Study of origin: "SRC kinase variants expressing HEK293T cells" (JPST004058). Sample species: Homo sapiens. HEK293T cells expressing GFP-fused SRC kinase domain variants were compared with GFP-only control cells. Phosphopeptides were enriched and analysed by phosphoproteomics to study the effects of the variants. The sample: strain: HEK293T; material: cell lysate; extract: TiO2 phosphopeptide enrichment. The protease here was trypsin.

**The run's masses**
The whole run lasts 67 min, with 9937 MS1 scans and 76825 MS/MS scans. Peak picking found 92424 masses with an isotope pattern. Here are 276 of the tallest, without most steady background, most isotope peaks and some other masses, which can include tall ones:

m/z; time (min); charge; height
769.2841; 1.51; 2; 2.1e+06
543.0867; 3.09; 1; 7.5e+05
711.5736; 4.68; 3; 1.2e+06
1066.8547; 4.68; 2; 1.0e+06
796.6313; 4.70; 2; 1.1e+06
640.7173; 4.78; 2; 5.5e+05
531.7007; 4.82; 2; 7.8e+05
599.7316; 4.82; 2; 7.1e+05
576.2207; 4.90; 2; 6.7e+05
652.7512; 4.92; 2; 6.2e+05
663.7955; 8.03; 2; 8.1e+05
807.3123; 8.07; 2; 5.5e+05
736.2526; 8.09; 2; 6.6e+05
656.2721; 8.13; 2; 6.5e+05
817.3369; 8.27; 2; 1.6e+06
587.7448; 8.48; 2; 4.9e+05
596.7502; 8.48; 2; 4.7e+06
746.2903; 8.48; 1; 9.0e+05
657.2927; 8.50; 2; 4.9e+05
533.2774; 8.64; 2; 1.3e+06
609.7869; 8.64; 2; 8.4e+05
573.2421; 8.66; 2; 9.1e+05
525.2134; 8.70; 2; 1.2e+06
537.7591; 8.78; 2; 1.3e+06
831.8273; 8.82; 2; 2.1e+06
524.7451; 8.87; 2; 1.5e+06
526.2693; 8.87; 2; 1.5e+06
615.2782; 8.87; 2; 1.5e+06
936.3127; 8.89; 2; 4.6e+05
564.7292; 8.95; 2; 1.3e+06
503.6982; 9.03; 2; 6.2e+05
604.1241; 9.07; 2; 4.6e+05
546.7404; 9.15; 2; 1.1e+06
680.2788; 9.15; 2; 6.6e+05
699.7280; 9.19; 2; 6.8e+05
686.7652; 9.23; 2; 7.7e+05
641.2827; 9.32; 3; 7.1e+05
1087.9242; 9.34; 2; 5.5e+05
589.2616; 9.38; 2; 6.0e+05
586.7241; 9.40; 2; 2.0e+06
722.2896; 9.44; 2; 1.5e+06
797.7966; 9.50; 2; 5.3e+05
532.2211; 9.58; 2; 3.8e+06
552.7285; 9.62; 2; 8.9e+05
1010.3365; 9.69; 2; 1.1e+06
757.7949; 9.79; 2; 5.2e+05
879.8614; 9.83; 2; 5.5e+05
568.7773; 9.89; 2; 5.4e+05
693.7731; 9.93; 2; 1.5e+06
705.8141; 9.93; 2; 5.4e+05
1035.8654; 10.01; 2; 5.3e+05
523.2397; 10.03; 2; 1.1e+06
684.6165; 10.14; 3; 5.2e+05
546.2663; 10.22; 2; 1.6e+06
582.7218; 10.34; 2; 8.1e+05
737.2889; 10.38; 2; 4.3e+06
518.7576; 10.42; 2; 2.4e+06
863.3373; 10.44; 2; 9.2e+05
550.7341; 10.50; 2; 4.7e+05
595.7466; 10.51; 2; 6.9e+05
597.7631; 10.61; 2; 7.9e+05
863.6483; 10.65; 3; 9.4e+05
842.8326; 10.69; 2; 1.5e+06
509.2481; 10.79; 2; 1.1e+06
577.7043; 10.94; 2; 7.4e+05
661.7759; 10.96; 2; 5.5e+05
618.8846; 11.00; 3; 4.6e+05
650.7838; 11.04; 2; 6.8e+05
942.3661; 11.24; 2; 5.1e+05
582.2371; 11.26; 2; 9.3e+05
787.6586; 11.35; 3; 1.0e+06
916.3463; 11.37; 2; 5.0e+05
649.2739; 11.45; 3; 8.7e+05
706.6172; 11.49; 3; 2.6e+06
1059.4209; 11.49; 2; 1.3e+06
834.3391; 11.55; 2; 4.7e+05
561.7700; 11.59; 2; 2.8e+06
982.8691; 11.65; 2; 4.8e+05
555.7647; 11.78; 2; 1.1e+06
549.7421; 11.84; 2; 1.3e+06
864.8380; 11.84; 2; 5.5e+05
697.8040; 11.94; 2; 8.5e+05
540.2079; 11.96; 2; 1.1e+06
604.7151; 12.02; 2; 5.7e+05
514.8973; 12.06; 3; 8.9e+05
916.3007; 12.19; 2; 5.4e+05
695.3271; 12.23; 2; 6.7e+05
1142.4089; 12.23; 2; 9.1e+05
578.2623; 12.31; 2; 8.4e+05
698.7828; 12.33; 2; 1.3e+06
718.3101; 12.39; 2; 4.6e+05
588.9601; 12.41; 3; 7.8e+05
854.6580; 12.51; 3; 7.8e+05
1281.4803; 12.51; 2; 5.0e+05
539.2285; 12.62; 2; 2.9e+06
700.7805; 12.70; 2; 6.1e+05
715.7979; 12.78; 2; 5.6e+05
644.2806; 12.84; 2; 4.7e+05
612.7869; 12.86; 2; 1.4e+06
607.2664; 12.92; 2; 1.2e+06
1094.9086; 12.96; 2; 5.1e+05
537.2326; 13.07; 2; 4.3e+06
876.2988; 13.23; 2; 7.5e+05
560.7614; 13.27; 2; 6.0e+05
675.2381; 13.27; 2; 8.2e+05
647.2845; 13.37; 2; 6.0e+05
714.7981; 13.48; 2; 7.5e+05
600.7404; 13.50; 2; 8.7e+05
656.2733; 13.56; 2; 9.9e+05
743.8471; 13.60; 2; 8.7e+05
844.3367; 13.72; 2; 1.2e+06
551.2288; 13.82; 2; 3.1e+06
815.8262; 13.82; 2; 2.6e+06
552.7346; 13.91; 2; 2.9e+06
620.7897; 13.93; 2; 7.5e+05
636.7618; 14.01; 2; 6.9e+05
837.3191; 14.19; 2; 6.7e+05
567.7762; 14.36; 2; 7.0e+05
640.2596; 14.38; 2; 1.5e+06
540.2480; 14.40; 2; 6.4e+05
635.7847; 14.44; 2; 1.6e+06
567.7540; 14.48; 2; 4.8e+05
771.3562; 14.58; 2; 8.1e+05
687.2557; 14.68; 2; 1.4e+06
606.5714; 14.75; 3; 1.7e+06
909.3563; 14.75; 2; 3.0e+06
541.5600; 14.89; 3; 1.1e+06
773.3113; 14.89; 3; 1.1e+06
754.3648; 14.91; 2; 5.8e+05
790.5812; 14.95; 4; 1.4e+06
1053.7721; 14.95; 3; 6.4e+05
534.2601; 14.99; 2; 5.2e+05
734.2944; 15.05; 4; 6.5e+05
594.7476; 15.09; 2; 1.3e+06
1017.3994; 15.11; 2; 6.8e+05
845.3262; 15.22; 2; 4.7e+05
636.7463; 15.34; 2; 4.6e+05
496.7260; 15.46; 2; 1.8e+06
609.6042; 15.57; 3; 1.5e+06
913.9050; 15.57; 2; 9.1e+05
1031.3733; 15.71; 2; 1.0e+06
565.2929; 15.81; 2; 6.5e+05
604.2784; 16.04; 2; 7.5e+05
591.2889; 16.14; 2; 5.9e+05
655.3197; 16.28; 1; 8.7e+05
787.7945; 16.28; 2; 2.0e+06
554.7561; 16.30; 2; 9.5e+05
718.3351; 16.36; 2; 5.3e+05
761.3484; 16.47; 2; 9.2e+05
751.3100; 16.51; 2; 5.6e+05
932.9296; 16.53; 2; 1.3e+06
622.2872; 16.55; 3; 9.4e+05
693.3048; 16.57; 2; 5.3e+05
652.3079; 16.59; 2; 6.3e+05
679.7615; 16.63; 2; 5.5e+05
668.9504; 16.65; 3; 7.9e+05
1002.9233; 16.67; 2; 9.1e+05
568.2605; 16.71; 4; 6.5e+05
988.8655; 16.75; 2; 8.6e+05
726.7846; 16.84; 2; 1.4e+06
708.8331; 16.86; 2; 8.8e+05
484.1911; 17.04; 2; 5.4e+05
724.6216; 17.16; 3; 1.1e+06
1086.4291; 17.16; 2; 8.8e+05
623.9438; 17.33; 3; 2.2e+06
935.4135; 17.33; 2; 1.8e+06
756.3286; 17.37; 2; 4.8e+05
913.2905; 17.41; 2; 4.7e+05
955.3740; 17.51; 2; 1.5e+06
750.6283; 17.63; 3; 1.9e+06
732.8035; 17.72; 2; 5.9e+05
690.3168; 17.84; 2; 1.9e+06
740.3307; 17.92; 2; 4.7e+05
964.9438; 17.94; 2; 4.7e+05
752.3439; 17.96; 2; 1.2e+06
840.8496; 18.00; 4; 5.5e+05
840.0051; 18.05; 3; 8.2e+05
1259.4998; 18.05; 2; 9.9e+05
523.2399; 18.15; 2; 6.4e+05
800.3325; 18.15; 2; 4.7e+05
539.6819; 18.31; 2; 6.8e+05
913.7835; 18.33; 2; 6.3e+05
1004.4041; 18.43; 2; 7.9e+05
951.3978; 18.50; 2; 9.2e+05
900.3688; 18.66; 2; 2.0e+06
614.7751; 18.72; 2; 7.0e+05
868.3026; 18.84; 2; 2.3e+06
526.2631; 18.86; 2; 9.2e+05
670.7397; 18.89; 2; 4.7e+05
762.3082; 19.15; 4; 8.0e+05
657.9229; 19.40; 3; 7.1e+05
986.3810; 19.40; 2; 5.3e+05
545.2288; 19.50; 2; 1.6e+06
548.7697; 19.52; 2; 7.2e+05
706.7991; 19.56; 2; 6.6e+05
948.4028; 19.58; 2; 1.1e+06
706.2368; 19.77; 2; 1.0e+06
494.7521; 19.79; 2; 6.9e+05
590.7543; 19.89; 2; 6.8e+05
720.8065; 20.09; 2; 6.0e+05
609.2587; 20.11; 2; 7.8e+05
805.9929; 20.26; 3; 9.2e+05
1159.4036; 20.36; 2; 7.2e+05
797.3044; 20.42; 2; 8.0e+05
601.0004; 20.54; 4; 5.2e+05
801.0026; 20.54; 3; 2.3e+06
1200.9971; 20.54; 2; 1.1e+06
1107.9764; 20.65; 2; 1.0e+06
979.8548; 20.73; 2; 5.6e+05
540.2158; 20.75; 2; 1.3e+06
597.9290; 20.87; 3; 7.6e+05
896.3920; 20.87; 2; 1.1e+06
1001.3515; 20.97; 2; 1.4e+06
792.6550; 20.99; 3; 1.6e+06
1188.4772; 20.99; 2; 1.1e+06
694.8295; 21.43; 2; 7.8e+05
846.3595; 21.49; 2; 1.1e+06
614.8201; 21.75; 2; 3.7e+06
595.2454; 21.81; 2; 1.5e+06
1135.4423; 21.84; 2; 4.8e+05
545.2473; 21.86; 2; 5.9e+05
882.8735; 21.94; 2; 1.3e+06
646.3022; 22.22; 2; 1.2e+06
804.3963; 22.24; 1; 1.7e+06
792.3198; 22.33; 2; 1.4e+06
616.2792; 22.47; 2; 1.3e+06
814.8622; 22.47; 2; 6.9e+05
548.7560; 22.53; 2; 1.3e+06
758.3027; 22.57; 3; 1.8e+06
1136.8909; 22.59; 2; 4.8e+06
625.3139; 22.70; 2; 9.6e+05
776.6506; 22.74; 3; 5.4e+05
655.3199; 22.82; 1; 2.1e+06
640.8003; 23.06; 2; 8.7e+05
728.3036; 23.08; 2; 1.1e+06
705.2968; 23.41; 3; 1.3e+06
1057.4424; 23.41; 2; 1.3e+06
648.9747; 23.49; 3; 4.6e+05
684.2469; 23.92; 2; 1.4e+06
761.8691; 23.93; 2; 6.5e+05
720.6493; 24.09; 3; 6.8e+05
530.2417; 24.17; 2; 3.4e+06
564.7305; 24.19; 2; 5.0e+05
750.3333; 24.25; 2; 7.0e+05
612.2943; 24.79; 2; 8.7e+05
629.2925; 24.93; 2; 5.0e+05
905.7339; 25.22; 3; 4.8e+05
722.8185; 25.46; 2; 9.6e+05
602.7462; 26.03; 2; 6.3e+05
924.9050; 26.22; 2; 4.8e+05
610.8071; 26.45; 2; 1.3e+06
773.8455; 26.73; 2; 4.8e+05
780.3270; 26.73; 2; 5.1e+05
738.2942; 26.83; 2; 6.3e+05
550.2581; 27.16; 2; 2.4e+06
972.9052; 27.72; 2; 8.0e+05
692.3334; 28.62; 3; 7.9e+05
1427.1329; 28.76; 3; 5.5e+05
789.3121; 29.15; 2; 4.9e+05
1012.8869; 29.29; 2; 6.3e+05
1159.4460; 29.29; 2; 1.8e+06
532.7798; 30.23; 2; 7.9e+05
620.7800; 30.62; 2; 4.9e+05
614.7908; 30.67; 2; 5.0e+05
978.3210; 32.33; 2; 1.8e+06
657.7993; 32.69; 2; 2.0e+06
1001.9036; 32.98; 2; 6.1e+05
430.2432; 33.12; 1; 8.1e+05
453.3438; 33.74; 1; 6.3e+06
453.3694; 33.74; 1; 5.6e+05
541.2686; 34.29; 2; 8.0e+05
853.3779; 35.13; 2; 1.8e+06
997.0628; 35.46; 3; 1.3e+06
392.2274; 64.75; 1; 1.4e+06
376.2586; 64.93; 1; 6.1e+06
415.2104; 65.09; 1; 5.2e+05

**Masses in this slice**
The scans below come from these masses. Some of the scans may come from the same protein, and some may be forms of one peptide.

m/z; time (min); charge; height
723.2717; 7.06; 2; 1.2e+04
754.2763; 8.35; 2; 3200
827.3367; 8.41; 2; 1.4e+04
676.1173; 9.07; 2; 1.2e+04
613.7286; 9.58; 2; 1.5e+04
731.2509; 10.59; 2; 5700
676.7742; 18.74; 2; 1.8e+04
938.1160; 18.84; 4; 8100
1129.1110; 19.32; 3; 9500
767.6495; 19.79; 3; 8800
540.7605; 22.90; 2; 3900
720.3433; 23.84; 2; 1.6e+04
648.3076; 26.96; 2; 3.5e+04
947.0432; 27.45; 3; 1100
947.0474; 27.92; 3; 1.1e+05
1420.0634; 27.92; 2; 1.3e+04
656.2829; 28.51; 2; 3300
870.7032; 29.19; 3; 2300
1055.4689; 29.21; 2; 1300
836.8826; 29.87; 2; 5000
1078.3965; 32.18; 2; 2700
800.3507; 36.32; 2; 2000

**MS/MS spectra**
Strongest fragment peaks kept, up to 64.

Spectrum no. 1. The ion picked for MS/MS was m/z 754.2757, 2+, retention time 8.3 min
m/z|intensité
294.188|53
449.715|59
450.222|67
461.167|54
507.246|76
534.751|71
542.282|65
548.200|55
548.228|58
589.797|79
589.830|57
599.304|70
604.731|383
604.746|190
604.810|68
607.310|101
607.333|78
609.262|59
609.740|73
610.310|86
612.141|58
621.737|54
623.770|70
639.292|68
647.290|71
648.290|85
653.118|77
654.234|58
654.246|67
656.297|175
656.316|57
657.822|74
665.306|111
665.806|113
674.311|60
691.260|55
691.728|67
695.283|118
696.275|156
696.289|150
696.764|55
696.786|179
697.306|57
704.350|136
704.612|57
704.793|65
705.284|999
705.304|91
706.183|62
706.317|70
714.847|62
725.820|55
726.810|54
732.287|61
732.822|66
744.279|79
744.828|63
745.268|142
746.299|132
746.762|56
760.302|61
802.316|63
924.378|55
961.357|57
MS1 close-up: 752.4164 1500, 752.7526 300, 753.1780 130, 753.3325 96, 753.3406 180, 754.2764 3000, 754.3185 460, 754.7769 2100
Fragment assignments: none
Sequences that fit: not identified

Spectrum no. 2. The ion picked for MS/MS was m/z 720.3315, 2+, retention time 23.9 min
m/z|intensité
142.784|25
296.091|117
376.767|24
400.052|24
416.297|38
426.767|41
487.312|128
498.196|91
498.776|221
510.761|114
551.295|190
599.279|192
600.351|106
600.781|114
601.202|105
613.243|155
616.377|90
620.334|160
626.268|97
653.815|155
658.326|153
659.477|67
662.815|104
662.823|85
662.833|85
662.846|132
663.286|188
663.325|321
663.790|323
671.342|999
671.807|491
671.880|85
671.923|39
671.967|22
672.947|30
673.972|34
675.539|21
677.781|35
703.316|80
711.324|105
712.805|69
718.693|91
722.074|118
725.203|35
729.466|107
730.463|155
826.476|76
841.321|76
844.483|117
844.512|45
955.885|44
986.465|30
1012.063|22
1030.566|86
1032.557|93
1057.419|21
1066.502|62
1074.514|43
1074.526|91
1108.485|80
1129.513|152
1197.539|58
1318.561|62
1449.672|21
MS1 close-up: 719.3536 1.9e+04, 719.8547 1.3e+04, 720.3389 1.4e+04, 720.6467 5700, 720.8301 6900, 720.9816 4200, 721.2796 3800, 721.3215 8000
Fragment assignments: 416.30 [y3 +LRK], 616.38 [y5 +EA], 729.47 [y6 +L], 844.48 [y7 +D], 1030.57 [y9 +DA], 1197.54 [y10 +S[Phospho]], 599.28 [y10^2+], 826.48 [y7-H2O], 498.20 [b5-H3PO4], 671.34 [parent-H3PO4^2+], 711.32 [parent-H2O^2+]
Sequences that fit: {"NQS[Phospho]DADLEALRK": "very strong, 99%"}
Source protein: Apoptosis-stimulating of p53 protein 2 (TP53BP2, Q13625)

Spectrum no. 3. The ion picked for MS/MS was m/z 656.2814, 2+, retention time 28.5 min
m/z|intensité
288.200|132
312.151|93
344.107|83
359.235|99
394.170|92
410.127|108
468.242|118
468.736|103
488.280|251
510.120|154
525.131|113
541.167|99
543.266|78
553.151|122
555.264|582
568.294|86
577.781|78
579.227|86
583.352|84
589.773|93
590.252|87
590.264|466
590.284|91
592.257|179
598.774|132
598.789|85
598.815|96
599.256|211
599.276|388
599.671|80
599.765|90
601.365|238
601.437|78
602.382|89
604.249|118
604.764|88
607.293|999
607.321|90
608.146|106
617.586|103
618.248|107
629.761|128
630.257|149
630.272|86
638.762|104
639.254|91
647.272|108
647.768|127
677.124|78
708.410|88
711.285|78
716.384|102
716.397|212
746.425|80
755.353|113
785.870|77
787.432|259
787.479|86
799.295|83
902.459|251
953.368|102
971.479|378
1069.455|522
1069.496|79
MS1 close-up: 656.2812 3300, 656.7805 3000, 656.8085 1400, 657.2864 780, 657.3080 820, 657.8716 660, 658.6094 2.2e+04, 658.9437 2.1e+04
Against scan 2, the neutral mass is about 128.10 Da lighter. Moved by the same mass: that scan's y3 to 288.20 (y2 here), y5 to 488.28 (y4 here), y6 to 601.37 (y5 here), y7 to 716.40 (y6 here), y9 to 902.46 (y8 here).
Fragment assignments: 288.20 [y2 +LR], 359.24 [y3 +A], 488.28 [y4 +E], 601.37 [y5 +L], 716.40 [y6 +D], 787.43 [y7 +A], 902.46 [y8 +D], 1069.46 [y9 +S[Phospho]], 599.26 [y10^2+ +Q], 525.13 [b4], 583.35 [y5-H2O], 971.48 [y9-H3PO4], 590.25 [y10-H2O^2+], 607.29 [parent-H3PO4^2+], 647.27 [parent-H2O^2+], 647.77 [parent-NH3^2+]
Sequences that fit: {"NQS[Phospho]DADLEALR": "very strong, 99%"}
Source protein: Apoptosis-stimulating of p53 protein 2 (TP53BP2, Q13625)

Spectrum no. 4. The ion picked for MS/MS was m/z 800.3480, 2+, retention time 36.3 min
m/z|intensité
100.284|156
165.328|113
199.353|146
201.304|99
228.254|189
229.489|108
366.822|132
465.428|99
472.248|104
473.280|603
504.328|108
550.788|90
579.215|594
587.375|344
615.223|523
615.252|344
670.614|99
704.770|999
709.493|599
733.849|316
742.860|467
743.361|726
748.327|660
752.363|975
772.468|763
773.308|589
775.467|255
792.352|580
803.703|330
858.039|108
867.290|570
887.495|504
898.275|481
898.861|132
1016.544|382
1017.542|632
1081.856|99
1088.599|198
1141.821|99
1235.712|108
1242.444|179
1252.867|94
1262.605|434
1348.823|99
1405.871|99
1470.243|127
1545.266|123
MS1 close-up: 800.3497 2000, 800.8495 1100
Fragment assignments: 473.28 [y4], 772.47 [y7 +SVL], 887.50 [y8 +D], 1016.54 [y9 +E], 615.22 [b6-H3PO4]
Sequences that fit: {"ATS[Phospho]DEEDSVLNIAR": "weak, 55%", "AT[Phospho]SDEEDSVLNIAR": "very weak, 35%"}
Source protein: Ankyrin repeat domain-containing protein 36C (ANKRD36C, Q5JPF3)

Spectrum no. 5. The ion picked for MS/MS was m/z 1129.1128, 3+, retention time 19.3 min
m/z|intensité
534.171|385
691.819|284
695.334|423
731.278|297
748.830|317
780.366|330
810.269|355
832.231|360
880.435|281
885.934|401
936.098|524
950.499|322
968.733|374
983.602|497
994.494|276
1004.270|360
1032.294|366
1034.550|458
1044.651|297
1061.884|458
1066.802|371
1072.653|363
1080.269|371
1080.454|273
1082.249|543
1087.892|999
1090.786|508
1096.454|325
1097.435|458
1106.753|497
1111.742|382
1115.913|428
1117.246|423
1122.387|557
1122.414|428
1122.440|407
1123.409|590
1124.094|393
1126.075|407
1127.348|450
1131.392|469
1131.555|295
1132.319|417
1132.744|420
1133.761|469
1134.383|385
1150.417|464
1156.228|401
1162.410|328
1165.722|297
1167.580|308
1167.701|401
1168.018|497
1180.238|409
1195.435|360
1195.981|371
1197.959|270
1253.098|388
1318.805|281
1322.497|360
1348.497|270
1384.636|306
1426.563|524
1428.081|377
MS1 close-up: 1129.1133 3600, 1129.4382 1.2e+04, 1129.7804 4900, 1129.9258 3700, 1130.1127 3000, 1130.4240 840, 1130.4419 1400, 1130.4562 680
Fragment assignments: 748.83 [y13^2+], 1426.56 [y26^2+], 534.17 [b5], 1122.41 [b22^2+], 1348.50 [b26^2+], 1162.41 [b23-NH3^2+], 1428.08 [b28-H3PO4^2+], 1096.45 [parent-H3PO4^3+]
Sequences that fit: {"SDDESPSTSSGSS[Phospho]DADQRDPAAPEPEEQEER": "very weak, 10%", "SDDESPSTSS[Phospho]GSSDADQRDPAAPEPEEQEER": "very weak, 10%", "SDDESPSTSSGS[Phospho]SDADQRDPAAPEPEEQEER": "very weak, 10%", "SDDESPSTS[Phospho]SGSSDADQRDPAAPEPEEQEER": "very weak, 10%"}
Source protein: Ubiquitin-conjugating enzyme E2 E3 (UBE2E3, Q969T4), if the peptide is right

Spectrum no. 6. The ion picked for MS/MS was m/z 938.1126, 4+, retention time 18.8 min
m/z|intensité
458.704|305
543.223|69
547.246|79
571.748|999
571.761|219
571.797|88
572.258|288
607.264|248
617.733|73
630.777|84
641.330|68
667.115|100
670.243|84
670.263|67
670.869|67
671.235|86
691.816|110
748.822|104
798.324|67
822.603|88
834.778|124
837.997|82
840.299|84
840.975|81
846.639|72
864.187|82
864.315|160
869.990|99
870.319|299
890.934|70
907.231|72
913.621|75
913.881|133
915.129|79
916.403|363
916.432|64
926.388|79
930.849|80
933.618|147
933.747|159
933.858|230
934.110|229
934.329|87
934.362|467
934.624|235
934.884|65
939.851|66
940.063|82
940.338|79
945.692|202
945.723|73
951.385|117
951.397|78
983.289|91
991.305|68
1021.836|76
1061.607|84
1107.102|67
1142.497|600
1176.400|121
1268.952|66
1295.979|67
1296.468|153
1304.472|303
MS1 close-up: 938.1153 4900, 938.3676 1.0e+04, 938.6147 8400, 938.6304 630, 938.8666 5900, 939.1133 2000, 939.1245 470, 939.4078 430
Fragment assignments: 916.40 [y7], 458.70 [y7^2+], 1142.50 [y9 +PE], 571.75 [y9^2+], 607.26 [y10^2+ +A], 748.82 [y13^2+ +DPA], 951.39 [y26^3+], 834.78 [b15^2+], 1268.95 [b23^2+], 1304.47 [b24^2+ +A], 869.99 [b24^3+], 543.22 [b10-H3PO4^2+], 670.24 [b12-H3PO4^2+], 1176.40 [b21-NH3^2+], 1295.98 [b24-NH3^2+], 913.62 [parent-H3PO4^4+], 933.62 [parent-H2O^4+], 933.86 [parent-NH3^4+], 870.32 [b24^3+ isotope], 934.11 [parent-NH3^4+ isotope], 934.36 [parent-NH3^4+ 2nd isotope]
Sequences that fit: {"QRSDDES[Phospho]PSTS[Phospho]SGSSDADQRDPAAPEPEEQEER": "very weak, 15%", "QRSDDES[Phospho]PSTSS[Phospho]GSSDADQRDPAAPEPEEQEER": "very weak, 15%", "QRS[Phospho]DDES[Phospho]PSTSSGSSDADQRDPAAPEPEEQEER": "very weak, 10%", "QRSDDES[Phospho]PS[Phospho]TSSGSSDADQRDPAAPEPEEQEER": "very weak, 5%"}
Source protein: Ubiquitin-conjugating enzyme E2 E3 (UBE2E3, Q969T4), if the peptide is right

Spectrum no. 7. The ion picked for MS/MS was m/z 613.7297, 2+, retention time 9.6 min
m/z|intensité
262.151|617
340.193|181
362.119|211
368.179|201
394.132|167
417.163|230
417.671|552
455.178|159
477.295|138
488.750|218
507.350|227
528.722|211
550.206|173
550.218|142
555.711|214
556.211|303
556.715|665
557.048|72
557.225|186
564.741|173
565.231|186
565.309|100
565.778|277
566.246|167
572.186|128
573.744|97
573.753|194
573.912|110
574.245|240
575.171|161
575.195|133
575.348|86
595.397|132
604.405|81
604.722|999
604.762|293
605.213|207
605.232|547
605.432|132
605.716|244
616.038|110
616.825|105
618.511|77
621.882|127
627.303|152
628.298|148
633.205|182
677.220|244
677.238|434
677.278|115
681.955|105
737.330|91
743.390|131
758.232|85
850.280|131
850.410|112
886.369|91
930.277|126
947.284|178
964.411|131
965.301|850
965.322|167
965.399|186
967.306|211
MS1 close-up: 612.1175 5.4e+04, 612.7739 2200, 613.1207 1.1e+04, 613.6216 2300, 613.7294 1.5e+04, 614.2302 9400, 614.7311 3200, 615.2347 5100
Fragment assignments: 262.15 [y2 +SR], 677.22 [y5 +GY[Phospho]D], 417.16 [y6^2+ +R], 556.21 [y8^2+ +YD], 394.13 [b3 +DYD], 550.22 [b4 +R], 850.28 [b6 +GY[Phospho]], 965.30 [b7 +D], 947.28 [b7-H2O], 564.74 [parent-H3PO4^2+], 604.72 [parent-H2O^2+], 605.21 [parent-NH3^2+], 572.19 [DRGY[Phospho] internal], 605.72 [parent-NH3^2+ isotope]
Sequences that fit: {"DYDRGY[Phospho]DSR": "strong, 95%"}
Source protein: Eukaryotic translation initiation factor 4B (EIF4B, P23588)

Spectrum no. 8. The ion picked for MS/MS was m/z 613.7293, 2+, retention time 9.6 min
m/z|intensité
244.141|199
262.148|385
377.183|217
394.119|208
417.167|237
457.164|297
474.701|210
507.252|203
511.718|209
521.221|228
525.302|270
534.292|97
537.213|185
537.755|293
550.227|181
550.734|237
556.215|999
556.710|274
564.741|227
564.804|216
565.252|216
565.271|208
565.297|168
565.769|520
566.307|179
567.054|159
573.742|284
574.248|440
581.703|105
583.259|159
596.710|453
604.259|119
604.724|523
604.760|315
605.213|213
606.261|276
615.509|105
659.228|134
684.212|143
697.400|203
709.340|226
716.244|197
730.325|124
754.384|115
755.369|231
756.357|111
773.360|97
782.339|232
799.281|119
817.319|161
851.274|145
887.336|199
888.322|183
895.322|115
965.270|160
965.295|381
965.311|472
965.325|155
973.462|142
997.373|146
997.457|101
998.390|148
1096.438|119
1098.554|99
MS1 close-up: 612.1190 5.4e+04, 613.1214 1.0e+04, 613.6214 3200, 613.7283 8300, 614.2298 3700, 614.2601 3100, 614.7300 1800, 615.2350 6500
The same precursor as scan 7 and at about the same time. Recurring here: scan 7's b4, b7, y2, y6^2+ and y8^2+.
Fragment assignments: 262.15 [y2 +SR], 377.18 [y3 +D], 417.17 [y6^2+ +RGY[Phospho]], 556.22 [y8^2+ +YD], 394.12 [b3 +DYD], 550.23 [b4 +R], 965.31 [b7 +GY[Phospho]D], 244.14 [y2-H2O], 659.23 [y5-H2O], 564.74 [parent-H3PO4^2+], 604.72 [parent-H2O^2+], 605.21 [parent-NH3^2+]
Sequences that fit: {"DYDRGY[Phospho]DSR": "very strong, 98%"}
Source protein: Eukaryotic translation initiation factor 4B (EIF4B, P23588)

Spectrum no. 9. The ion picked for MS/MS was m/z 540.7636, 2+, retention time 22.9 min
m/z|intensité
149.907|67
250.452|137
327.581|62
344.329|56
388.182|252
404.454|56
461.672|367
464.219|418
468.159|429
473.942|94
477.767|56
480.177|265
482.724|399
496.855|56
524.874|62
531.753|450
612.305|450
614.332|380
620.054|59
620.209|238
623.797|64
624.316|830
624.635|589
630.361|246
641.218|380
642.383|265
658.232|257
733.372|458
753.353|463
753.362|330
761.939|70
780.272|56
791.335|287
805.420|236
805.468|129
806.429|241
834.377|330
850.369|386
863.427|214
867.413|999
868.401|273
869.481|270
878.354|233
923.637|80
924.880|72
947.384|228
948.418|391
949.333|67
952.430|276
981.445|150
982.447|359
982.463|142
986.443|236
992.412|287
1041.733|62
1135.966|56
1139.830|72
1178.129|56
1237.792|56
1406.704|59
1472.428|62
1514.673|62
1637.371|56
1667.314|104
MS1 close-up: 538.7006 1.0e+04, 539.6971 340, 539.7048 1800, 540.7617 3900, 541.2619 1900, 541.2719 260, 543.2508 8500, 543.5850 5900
Fragment assignments: 624.32 [y5], 753.36 [y6 +E], 867.41 [y7 +N], 981.45 [y8 +N], 850.37 [y7-NH3], 531.75 [parent-H2O^2+]
Sequences that fit: {"VNNEGC[Carbamidomethyl]FIK": "very strong, 99%"}
Source protein: Tetraspanin-6 (TSPAN6, O43657)

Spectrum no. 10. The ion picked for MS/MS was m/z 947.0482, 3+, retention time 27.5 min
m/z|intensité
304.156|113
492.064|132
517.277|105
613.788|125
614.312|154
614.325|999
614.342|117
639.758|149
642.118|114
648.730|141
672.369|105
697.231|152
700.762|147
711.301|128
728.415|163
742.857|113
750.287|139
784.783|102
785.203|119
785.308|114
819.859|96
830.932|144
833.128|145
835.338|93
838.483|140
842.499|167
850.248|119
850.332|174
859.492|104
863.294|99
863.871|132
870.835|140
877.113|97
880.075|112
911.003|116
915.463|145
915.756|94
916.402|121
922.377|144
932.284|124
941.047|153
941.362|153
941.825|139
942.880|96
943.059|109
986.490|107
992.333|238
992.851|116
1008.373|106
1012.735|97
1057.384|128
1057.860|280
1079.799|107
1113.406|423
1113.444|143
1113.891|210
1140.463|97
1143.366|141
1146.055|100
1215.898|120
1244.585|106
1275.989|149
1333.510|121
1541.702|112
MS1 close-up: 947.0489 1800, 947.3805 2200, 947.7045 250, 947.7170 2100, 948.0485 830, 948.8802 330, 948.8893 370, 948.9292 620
Fragment assignments: 517.28 [y4], 614.33 [y5 +P], 863.29 [b14^2+], 992.33 [b16^2+ +EE], 1113.41 [b18^2+ +EL], 1275.99 [b21^2+ +PVE], 613.79 [y10-NH3^2+], 1541.70 [y13-NH3], 941.05 [parent-H2O^3+], 941.36 [parent-NH3^3+]
Sequences that fit: {"S[Phospho]QTTTERDS[Phospho]DTDVEEEELPVENR": "very weak, 15%", "S[Phospho]QTTTERDSDT[Phospho]DVEEEELPVENR": "very weak, 10%", "S[Phospho]QTT[Phospho]TERDSDTDVEEEELPVENR": "very weak, 10%", "S[Phospho]QTTT[Phospho]ERDSDTDVEEEELPVENR": "very weak, 10%"}
Source protein: Mediator of DNA damage checkpoint protein 1 (MDC1, Q14676), if the peptide is right

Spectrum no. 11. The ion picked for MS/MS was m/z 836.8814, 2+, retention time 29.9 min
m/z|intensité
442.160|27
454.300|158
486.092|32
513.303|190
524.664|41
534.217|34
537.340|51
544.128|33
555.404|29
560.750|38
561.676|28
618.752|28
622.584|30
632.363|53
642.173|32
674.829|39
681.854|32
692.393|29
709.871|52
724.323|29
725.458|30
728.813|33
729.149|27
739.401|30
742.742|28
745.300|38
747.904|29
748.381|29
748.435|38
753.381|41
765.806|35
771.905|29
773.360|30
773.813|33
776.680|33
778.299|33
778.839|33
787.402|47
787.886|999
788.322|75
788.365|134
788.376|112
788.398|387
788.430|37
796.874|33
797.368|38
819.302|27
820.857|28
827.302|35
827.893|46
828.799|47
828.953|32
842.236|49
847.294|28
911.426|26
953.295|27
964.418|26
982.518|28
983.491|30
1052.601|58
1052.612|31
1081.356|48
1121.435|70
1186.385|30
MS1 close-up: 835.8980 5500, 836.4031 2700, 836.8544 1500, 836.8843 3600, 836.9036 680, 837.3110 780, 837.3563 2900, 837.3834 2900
Fragment assignments: 513.30 [y5], 725.46 [y7 +LV], 1052.60 [y10 +PET], 709.87 [y13^2+ +GKT[Phospho]], 753.38 [y14^2+ +S]
Sequences that fit: {"S[Phospho]SGKT[Phospho]PETLVPTAPK": "strong, 85%"}
Source protein: Mediator of DNA damage checkpoint protein 1 (MDC1, Q14676)

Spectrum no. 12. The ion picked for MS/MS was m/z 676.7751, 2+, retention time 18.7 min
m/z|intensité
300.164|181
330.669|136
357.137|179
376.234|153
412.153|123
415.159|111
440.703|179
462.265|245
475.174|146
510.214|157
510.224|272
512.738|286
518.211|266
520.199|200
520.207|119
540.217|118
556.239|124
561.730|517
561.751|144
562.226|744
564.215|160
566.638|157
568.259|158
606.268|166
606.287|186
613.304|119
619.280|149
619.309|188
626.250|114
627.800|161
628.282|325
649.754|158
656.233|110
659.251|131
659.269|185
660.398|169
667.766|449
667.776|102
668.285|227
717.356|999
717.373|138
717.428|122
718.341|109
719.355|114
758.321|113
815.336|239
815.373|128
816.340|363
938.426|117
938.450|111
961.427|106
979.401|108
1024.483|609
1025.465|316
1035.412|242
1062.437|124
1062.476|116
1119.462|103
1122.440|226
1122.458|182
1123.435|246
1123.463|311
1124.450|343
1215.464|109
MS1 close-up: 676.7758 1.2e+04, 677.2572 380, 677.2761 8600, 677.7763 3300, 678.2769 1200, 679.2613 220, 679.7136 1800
Fragment assignments: 462.27 [y4], 758.32 [y6 +S[Phospho]E], 815.34 [y7 +G], 1035.41 [y9 +GY], 518.21 [y9^2+], 1122.44 [y10 +S], 561.73 [y10^2+], 626.25 [y11^2+ +E], 330.67 [y6-H3PO4^2+], 717.36 [y7-H3PO4], 440.70 [y8-H3PO4^2+], 1024.48 [y10-H3PO4], 512.74 [y10-H3PO4^2+], 357.14 [b4-H2O], 520.21 [b5-H2O], 667.77 [parent-H2O^2+], 1123.44 [y10 isotope]
Sequences that fit: {"TESGYGS[Phospho]ESSLR": "moderate, 80%", "TESGYGSES[Phospho]SLR": "very weak, 10%", "TESGYGSESS[Phospho]LR": "very weak, 10%"}
Source protein: Ceramide transfer protein (CERT1, Q9Y5P4)

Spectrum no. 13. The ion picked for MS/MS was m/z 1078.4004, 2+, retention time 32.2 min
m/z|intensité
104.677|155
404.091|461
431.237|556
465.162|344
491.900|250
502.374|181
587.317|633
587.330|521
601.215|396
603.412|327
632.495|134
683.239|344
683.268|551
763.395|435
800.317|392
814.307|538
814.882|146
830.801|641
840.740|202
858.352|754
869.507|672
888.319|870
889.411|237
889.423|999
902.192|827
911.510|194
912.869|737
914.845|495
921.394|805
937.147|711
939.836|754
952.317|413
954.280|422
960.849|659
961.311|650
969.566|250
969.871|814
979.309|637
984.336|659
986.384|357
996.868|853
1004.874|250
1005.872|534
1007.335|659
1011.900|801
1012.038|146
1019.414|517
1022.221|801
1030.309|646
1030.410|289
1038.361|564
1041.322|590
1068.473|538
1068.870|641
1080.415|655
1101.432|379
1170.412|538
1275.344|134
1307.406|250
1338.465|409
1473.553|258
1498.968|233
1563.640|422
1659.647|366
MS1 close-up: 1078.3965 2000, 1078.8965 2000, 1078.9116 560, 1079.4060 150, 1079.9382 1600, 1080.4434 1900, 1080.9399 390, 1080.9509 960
Fragment assignments: 683.24 [y6], 1170.41 [y10], 800.32 [b7], 986.38 [b9 +GE], 1101.43 [b10 +D], 1473.55 [b13 +ENE], 1038.36 [y9-NH3], 1338.47 [y12-H2O], 587.32 [b6-H3PO4]
Sequences that fit: {"YAALS[Phospho]VDGEDENEGEDYAE": "moderate, 75%", "Y[Phospho]AALSVDGEDENEGEDYAE": "very weak, 15%"}
Source protein: Eukaryotic translation initiation factor 4B (EIF4B, P23588)

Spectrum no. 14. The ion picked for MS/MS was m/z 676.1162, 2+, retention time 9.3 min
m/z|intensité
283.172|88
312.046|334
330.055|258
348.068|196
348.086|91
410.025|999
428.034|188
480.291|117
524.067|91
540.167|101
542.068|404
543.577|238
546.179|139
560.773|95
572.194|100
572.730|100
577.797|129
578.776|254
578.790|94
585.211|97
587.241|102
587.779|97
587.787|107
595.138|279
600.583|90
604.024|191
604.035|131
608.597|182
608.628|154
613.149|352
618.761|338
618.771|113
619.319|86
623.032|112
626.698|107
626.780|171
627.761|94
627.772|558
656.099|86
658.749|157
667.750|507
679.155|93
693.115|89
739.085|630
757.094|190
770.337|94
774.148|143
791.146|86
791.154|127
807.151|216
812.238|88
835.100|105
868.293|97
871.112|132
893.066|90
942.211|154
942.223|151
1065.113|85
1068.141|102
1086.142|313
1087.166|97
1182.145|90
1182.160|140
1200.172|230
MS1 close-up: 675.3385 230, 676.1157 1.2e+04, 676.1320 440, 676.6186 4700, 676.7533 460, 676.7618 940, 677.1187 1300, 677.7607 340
Fragment assignments: none
Sequences that fit: none found

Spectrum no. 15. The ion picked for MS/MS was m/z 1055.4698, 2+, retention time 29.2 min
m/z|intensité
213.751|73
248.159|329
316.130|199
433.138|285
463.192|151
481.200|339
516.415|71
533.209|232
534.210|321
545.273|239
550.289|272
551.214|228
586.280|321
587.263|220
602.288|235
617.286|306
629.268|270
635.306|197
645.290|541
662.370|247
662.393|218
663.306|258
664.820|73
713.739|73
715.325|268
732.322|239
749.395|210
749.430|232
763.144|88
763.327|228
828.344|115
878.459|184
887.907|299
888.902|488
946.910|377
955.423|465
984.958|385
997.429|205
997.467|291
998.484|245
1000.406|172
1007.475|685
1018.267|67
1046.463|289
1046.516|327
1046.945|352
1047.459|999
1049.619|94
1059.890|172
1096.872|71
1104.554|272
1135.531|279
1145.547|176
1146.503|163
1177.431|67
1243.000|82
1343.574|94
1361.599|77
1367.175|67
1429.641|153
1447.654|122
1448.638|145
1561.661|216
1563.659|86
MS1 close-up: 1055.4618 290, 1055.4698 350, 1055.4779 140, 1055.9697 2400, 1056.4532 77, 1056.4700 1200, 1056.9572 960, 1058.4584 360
Fragment assignments: 248.16 [y2 +TK], 662.37 [y6], 749.40 [y7 +S], 1447.65 [y13], 888.90 [y16^2+ +ESI], 463.19 [b4], 663.31 [b6 +SI], 1561.66 [b14], 1343.57 [y12-NH3], 1429.64 [y13-H2O], 715.33 [y13-H2O^2+], 316.13 [b3-H2O], 645.29 [b6-H2O], 732.32 [b7-H2O], 635.31 [a6], 1046.46 [parent-H2O^2+], 1046.95 [parent-NH3^2+]
Sequences that fit: {"TTMESISNTS[Phospho]TQSLTAETK": "weak, 45%", "TTMESISNT[Phospho]STQSLTAETK": "very weak, 20%", "TTMESISNTST[Phospho]QSLTAETK": "very weak, 15%", "TTMESISNTSTQS[Phospho]LTAETK": "very weak, 5%"}
Source protein: TATA element modulatory factor (TMF1, P82094)

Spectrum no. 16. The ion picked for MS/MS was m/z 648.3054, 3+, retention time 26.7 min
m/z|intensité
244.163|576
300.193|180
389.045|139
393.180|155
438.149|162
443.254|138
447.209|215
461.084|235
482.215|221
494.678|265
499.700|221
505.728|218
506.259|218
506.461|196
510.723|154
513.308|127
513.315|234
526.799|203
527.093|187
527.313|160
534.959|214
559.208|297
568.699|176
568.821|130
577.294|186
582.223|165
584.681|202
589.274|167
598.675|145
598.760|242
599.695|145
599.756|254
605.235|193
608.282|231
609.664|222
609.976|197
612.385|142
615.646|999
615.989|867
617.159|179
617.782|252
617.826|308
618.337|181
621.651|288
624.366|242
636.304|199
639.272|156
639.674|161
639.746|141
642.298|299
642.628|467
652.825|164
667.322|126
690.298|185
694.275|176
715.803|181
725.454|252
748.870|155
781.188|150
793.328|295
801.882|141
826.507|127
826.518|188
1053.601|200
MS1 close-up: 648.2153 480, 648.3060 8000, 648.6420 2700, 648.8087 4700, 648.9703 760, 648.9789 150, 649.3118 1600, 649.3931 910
Fragment assignments: 244.16 [y2 +PK], 513.31 [y5 +PTA], 725.45 [y7 +LV], 826.51 [y8 +T], 526.80 [y10^2+ +PE], 438.15 [b3 +NRS[Phospho]], 494.68 [b8^2+], 559.21 [b9^2+ +E], 715.80 [b12^2+ +TLV], 793.33 [b7-H3PO4], 615.65 [parent-H3PO4^3+], 642.30 [parent-H2O^3+], 642.63 [parent-NH3^3+]
Sequences that fit: {"NRS[Phospho]SGKT[Phospho]PETLVPTAPK": "very weak, 35%", "NRSS[Phospho]GKT[Phospho]PETLVPTAPK": "very weak, 30%", "NRS[Phospho]S[Phospho]GKTPETLVPTAPK": "very weak, 20%"}
Source protein: Mediator of DNA damage checkpoint protein 1 (MDC1, Q14676)

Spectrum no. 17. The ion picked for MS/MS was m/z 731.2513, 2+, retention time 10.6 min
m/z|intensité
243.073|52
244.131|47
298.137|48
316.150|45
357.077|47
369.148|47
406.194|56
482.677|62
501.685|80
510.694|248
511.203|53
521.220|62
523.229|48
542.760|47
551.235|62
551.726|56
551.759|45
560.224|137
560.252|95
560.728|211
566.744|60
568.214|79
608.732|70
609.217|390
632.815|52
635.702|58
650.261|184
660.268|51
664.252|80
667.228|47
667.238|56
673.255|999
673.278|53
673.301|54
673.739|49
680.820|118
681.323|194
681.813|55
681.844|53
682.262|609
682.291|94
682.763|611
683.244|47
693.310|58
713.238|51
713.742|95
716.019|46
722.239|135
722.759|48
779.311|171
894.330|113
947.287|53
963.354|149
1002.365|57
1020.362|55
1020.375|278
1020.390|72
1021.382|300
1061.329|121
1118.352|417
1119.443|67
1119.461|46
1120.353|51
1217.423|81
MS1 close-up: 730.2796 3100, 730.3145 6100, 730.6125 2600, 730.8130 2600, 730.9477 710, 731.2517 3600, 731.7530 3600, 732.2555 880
Fragment assignments: 406.19 [y4], 521.22 [y5 +D], 650.26 [y6 +E], 779.31 [y7 +E], 894.33 [y8 +D], 1061.33 [y9 +S[Phospho]], 1118.35 [y10 +G], 1217.42 [y11 +V], 609.22 [y11^2+], 963.35 [y9-H3PO4], 1020.38 [y10-H3PO4], 510.69 [y10-H3PO4^2+], 1119.44 [y11-H3PO4], 560.22 [y11-H3PO4^2+], 316.15 [a3], 682.26 [parent-H3PO4^2+], 722.24 [parent-H2O^2+], 682.76 [parent-H3PO4^2+ isotope], 1021.38 [y10-H3PO4 isotope]
Sequences that fit: {"EDVGS[Phospho]DEEDDSGK": "very strong, 99%"}
Source protein: Heat shock protein HSP 90-beta (HSP90AB1, P08238) (or a close relative)

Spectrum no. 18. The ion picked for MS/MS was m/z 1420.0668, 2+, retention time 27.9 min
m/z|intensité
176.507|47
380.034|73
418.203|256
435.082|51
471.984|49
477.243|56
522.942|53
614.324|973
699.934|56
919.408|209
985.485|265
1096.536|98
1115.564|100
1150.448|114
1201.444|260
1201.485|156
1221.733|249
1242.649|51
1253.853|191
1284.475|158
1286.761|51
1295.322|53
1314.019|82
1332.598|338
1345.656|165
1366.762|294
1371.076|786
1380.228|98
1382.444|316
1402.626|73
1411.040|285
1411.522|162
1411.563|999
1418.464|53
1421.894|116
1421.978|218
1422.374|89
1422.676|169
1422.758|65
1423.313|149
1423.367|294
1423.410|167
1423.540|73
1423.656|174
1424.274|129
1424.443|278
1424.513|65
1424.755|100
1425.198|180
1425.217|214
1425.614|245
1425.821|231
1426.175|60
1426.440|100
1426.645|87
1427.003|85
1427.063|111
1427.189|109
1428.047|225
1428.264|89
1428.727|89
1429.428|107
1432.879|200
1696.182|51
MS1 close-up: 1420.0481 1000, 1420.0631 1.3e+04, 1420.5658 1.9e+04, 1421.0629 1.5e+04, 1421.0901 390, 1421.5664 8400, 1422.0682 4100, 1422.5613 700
Fragment assignments: 418.20 [y3 +ENR], 614.32 [y5 +PV], 985.49 [y8 +EEL], 919.41 [b8], 1382.44 [b11 +S[Phospho]DT[Phospho]], 1284.48 [b11-H3PO4], 1371.08 [parent-H3PO4^2+], 1411.04 [parent-H2O^2+]
Sequences that fit: {"SQTTTERDS[Phospho]DT[Phospho]DVEEEELPVENR": "weak, 55%", "S[Phospho]QTTTERDSDT[Phospho]DVEEEELPVENR": "very weak, 15%", "S[Phospho]QTTTERDS[Phospho]DTDVEEEELPVENR": "very weak, 10%"}
Source protein: Mediator of DNA damage checkpoint protein 1 (MDC1, Q14676), if the peptide is right

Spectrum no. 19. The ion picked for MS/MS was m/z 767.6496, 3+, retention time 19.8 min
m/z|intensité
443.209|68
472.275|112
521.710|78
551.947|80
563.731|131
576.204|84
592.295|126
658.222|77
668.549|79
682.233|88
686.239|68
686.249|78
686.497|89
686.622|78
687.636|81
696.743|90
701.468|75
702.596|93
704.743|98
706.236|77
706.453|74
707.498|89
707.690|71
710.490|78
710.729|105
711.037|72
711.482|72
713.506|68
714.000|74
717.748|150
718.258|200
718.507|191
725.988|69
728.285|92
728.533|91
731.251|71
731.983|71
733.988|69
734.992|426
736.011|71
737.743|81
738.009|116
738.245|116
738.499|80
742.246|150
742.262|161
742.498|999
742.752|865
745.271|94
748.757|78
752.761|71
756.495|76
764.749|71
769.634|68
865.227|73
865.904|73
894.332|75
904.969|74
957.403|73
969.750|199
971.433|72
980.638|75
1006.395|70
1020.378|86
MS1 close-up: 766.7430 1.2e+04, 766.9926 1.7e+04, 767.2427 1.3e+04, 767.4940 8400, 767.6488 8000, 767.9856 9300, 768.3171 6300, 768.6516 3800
Fragment assignments: 894.33 [y8], 731.25 [y13^2+], 592.30 [b10^2+], 1020.38 [y10-H3PO4], 658.22 [y12-NH3^2+], 734.99 [parent-H3PO4^3+]
Sequences that fit: {"DEEKPKIEDVGS[Phospho]DEEDDSGK": "weak, 50%", "DEEKPKIEDVGSDEEDDS[Phospho]GK": "very weak, 5%"}
Source protein: Heat shock protein HSP 90-beta (HSP90AB1, P08238) (or a close relative), if the peptide is right

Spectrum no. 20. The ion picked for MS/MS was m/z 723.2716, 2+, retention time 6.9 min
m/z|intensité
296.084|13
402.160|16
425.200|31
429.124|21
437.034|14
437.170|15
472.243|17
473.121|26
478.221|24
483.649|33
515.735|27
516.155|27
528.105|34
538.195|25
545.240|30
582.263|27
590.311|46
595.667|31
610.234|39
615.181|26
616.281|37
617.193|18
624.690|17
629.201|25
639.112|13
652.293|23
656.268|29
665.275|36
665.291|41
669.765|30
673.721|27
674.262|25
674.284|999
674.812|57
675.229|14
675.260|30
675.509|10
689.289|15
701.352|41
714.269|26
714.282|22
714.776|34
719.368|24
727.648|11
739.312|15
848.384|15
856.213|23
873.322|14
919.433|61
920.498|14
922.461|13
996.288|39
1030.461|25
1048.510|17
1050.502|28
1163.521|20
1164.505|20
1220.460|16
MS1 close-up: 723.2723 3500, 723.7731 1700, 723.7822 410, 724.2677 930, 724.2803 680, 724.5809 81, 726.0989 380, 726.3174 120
Fragment assignments: 590.31 [y5], 719.37 [y6 +E], 848.38 [y7 +E], 919.43 [y8 +A], 1163.52 [y10 +DE], 582.26 [y10^2+], 856.21 [b7], 701.35 [y6-H2O], 1030.46 [y9-H2O], 515.74 [y9-H2O^2+], 429.12 [b4-H3PO4], 629.20 [b6-H3PO4], 674.28 [parent-H3PO4^2+], 714.27 [parent-H2O^2+], 714.78 [parent-H2O^2+ isotope]
Sequences that fit: {"S[Phospho]DDEAEEEKGEK": "weak, 60%"}
Source protein: Heat shock protein HSP 90-beta (HSP90AB1, P08238) (or a close relative), if the peptide is right

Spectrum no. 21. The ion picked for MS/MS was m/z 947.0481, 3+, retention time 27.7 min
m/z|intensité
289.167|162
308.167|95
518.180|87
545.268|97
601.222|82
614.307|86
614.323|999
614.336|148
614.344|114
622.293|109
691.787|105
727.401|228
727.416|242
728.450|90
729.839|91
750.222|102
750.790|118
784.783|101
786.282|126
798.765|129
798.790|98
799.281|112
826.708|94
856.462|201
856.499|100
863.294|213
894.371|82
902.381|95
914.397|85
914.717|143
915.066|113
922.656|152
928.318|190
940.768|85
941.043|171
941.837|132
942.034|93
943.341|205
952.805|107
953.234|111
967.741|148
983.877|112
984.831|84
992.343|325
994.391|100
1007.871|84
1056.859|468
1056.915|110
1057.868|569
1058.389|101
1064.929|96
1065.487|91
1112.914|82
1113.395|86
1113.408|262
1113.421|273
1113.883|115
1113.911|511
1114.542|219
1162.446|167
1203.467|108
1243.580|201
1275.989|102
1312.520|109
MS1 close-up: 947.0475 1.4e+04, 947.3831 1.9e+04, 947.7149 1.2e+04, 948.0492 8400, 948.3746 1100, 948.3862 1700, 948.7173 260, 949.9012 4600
Fragment assignments: 289.17 [y2 +NR], 614.32 [y5 +PVE], 727.42 [y6 +L], 856.46 [y7 +E], 1114.54 [y9 +EE], 1243.58 [y10 +E], 622.29 [y10^2+], 601.22 [b10^2+], 798.77 [b13^2+ +T[Phospho]DV], 863.29 [b14^2+ +E], 992.34 [b16^2+ +EE], 1056.86 [b17^2+ +E], 1113.41 [b18^2+ +L], 1275.99 [b21^2+ +PVE], 943.34 [b16-H3PO4^2+], 1007.87 [b17-H3PO4^2+], 914.40 [parent-H3PO4^3+], 941.04 [parent-H2O^3+], 1113.91 [b18^2+ isotope]
Sequences that fit: {"S[Phospho]QTTTERDSDT[Phospho]DVEEEELPVENR": "very weak, 20%", "S[Phospho]QTTTERDS[Phospho]DTDVEEEELPVENR": "very weak, 10%", "SQTTTERDS[Phospho]DT[Phospho]DVEEEELPVENR": "very weak, 5%", "SQTT[Phospho]TERDSDT[Phospho]DVEEEELPVENR": "very weak, 5%"}
Source protein: Mediator of DNA damage checkpoint protein 1 (MDC1, Q14676), if the peptide is right

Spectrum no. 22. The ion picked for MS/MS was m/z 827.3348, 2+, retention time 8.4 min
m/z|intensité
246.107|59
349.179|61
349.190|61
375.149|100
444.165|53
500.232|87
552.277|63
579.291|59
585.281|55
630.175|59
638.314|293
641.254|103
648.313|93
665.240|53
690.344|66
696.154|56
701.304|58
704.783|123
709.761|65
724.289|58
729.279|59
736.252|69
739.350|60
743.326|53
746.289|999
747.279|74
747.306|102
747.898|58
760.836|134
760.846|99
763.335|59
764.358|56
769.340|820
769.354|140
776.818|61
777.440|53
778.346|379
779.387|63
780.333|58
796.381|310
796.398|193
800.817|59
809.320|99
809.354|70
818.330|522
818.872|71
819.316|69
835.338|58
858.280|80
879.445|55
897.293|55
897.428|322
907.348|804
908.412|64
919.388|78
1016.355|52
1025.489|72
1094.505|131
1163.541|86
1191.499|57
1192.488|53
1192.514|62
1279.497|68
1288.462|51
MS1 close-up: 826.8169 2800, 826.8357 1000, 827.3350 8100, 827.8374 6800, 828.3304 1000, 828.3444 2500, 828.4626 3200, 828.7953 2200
Fragment assignments: 349.18 [y3 +SSR], 638.31 [y6 +STT], 739.35 [y7 +T], 796.38 [y8 +G], 897.43 [y9 +T], 1025.49 [y10 +Q], 1192.49 [y11 +S[Phospho]], 1279.50 [y12 +S], 704.78 [y13^2+ +E], 776.82 [y15^2+ +GS], 246.11 [b3 +TGS], 375.15 [b4 +E], 858.28 [b8], 1016.36 [b10 +GT], 1094.51 [y11-H3PO4], 444.17 [b5-H2O], 897.29 [b9-H2O], 1288.46 [b13-NH3], 778.35 [parent-H3PO4^2+], 818.33 [parent-H2O^2+]
Sequences that fit: {"TGSESS[Phospho]QTGTSTTSSR": "strong, 95%"}
Source protein: Eukaryotic translation initiation factor 4B (EIF4B, P23588)

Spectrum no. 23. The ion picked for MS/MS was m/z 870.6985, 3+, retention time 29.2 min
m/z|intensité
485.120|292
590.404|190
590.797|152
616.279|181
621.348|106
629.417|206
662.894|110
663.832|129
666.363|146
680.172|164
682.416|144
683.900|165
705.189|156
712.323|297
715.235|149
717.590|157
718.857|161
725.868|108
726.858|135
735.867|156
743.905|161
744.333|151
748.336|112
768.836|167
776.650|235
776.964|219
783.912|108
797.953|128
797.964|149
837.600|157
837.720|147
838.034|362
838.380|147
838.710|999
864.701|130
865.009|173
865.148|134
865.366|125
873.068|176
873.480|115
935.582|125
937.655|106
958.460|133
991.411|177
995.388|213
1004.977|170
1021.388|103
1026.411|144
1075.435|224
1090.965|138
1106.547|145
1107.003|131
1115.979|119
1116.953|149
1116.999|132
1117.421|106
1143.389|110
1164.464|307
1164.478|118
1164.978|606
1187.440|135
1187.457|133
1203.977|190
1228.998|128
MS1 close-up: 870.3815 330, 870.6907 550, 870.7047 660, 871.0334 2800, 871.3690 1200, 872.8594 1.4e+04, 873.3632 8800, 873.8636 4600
Fragment assignments: 1187.44 [y11], 995.39 [y17^2+], 1164.48 [y21^2+], 621.35 [b8], 712.32 [b14^2+], 1203.98 [b23^2+], 838.03 [parent-H3PO4^3+], 864.70 [parent-H2O^3+], 865.01 [parent-NH3^3+]
Sequences that fit: {"GPGAPGLAHLQES[Phospho]QAGS[Phospho]DTDVEEGK": "weak, 50%", "GPGAPGLAHLQES[Phospho]QAGSDT[Phospho]DVEEGK": "very weak, 5%"}
Source protein: Mediator of DNA damage checkpoint protein 1 (MDC1, Q14676), if the peptide is right

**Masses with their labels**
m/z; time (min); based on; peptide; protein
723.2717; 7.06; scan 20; S[Phospho]DDEAEEEKGEK (uncertain); HSP90AB1 (or a close relative), if the peptide is right
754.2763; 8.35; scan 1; unassigned; -
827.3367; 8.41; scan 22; TGSESS[Phospho]QTGTSTTSSR; EIF4B
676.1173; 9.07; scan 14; unassigned; -
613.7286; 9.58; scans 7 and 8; DYDRGY[Phospho]DSR; EIF4B
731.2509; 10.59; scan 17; EDVGS[Phospho]DEEDDSGK; HSP90AB1 (or a close relative)
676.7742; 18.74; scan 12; TESGYGS[Phospho]ESSLR (site uncertain); CERT1
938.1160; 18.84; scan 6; QRSDDES[Phospho]PSTS[Phospho]SGSSDADQRDPAAPEPEEQEER (only a guess); UBE2E3, if the peptide is right
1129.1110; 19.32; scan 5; SDDESPSTSSGSS[Phospho]DADQRDPAAPEPEEQEER (only a guess); UBE2E3, if the peptide is right
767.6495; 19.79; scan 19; DEEKPKIEDVGS[Phospho]DEEDDSGK (uncertain); HSP90AB1 (or a close relative), if the peptide is right
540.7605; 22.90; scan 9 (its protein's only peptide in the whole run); VNNEGC[Carbamidomethyl]FIK; TSPAN6 (rests on one peptide)
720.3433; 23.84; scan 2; NQS[Phospho]DADLEALRK; TP53BP2
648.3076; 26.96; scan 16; NRS[Phospho]SGKT[Phospho]PETLVPTAPK (site uncertain); MDC1
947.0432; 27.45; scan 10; S[Phospho]QTTTERDS[Phospho]DTDVEEEELPVENR (only a guess); MDC1, if the peptide is right
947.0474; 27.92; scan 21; S[Phospho]QTTTERDSDT[Phospho]DVEEEELPVENR (only a guess); MDC1, if the peptide is right
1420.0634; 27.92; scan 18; SQTTTERDS[Phospho]DT[Phospho]DVEEEELPVENR (uncertain); MDC1, if the peptide is right
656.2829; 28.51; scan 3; NQS[Phospho]DADLEALR; TP53BP2
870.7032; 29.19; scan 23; GPGAPGLAHLQES[Phospho]QAGS[Phospho]DTDVEEGK (uncertain); MDC1, if the peptide is right
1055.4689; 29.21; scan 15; TTMESISNTS[Phospho]TQSLTAETK (site uncertain); TMF1
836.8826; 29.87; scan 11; S[Phospho]SGKT[Phospho]PETLVPTAPK; MDC1
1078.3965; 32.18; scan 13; YAALS[Phospho]VDGEDENEGEDYAE (site uncertain); EIF4B
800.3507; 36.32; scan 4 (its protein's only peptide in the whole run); ATS[Phospho]DEEDSVLNIAR (site uncertain); ANKRD36C (rests on one peptide)

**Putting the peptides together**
- Scans 2 and 3: 2 peptides of Apoptosis-stimulating of p53 protein 2 (TP53BP2, Q13625). These scans cover residues 712-723 of its 1128 residues.
- Scans 7, 8, 13 and 22: 3 peptides of Eukaryotic translation initiation factor 4B (EIF4B, P23588). These scans cover residues 265-273, 420-435 and 593-611 of its 611 residues.
- Scans 11 and 16: 2 peptides of Mediator of DNA damage checkpoint protein 1 (MDC1, Q14676). These scans cover residues 1397-1413 of its 2089 residues. Scans 10, 18, 21 and 23 may belong here too.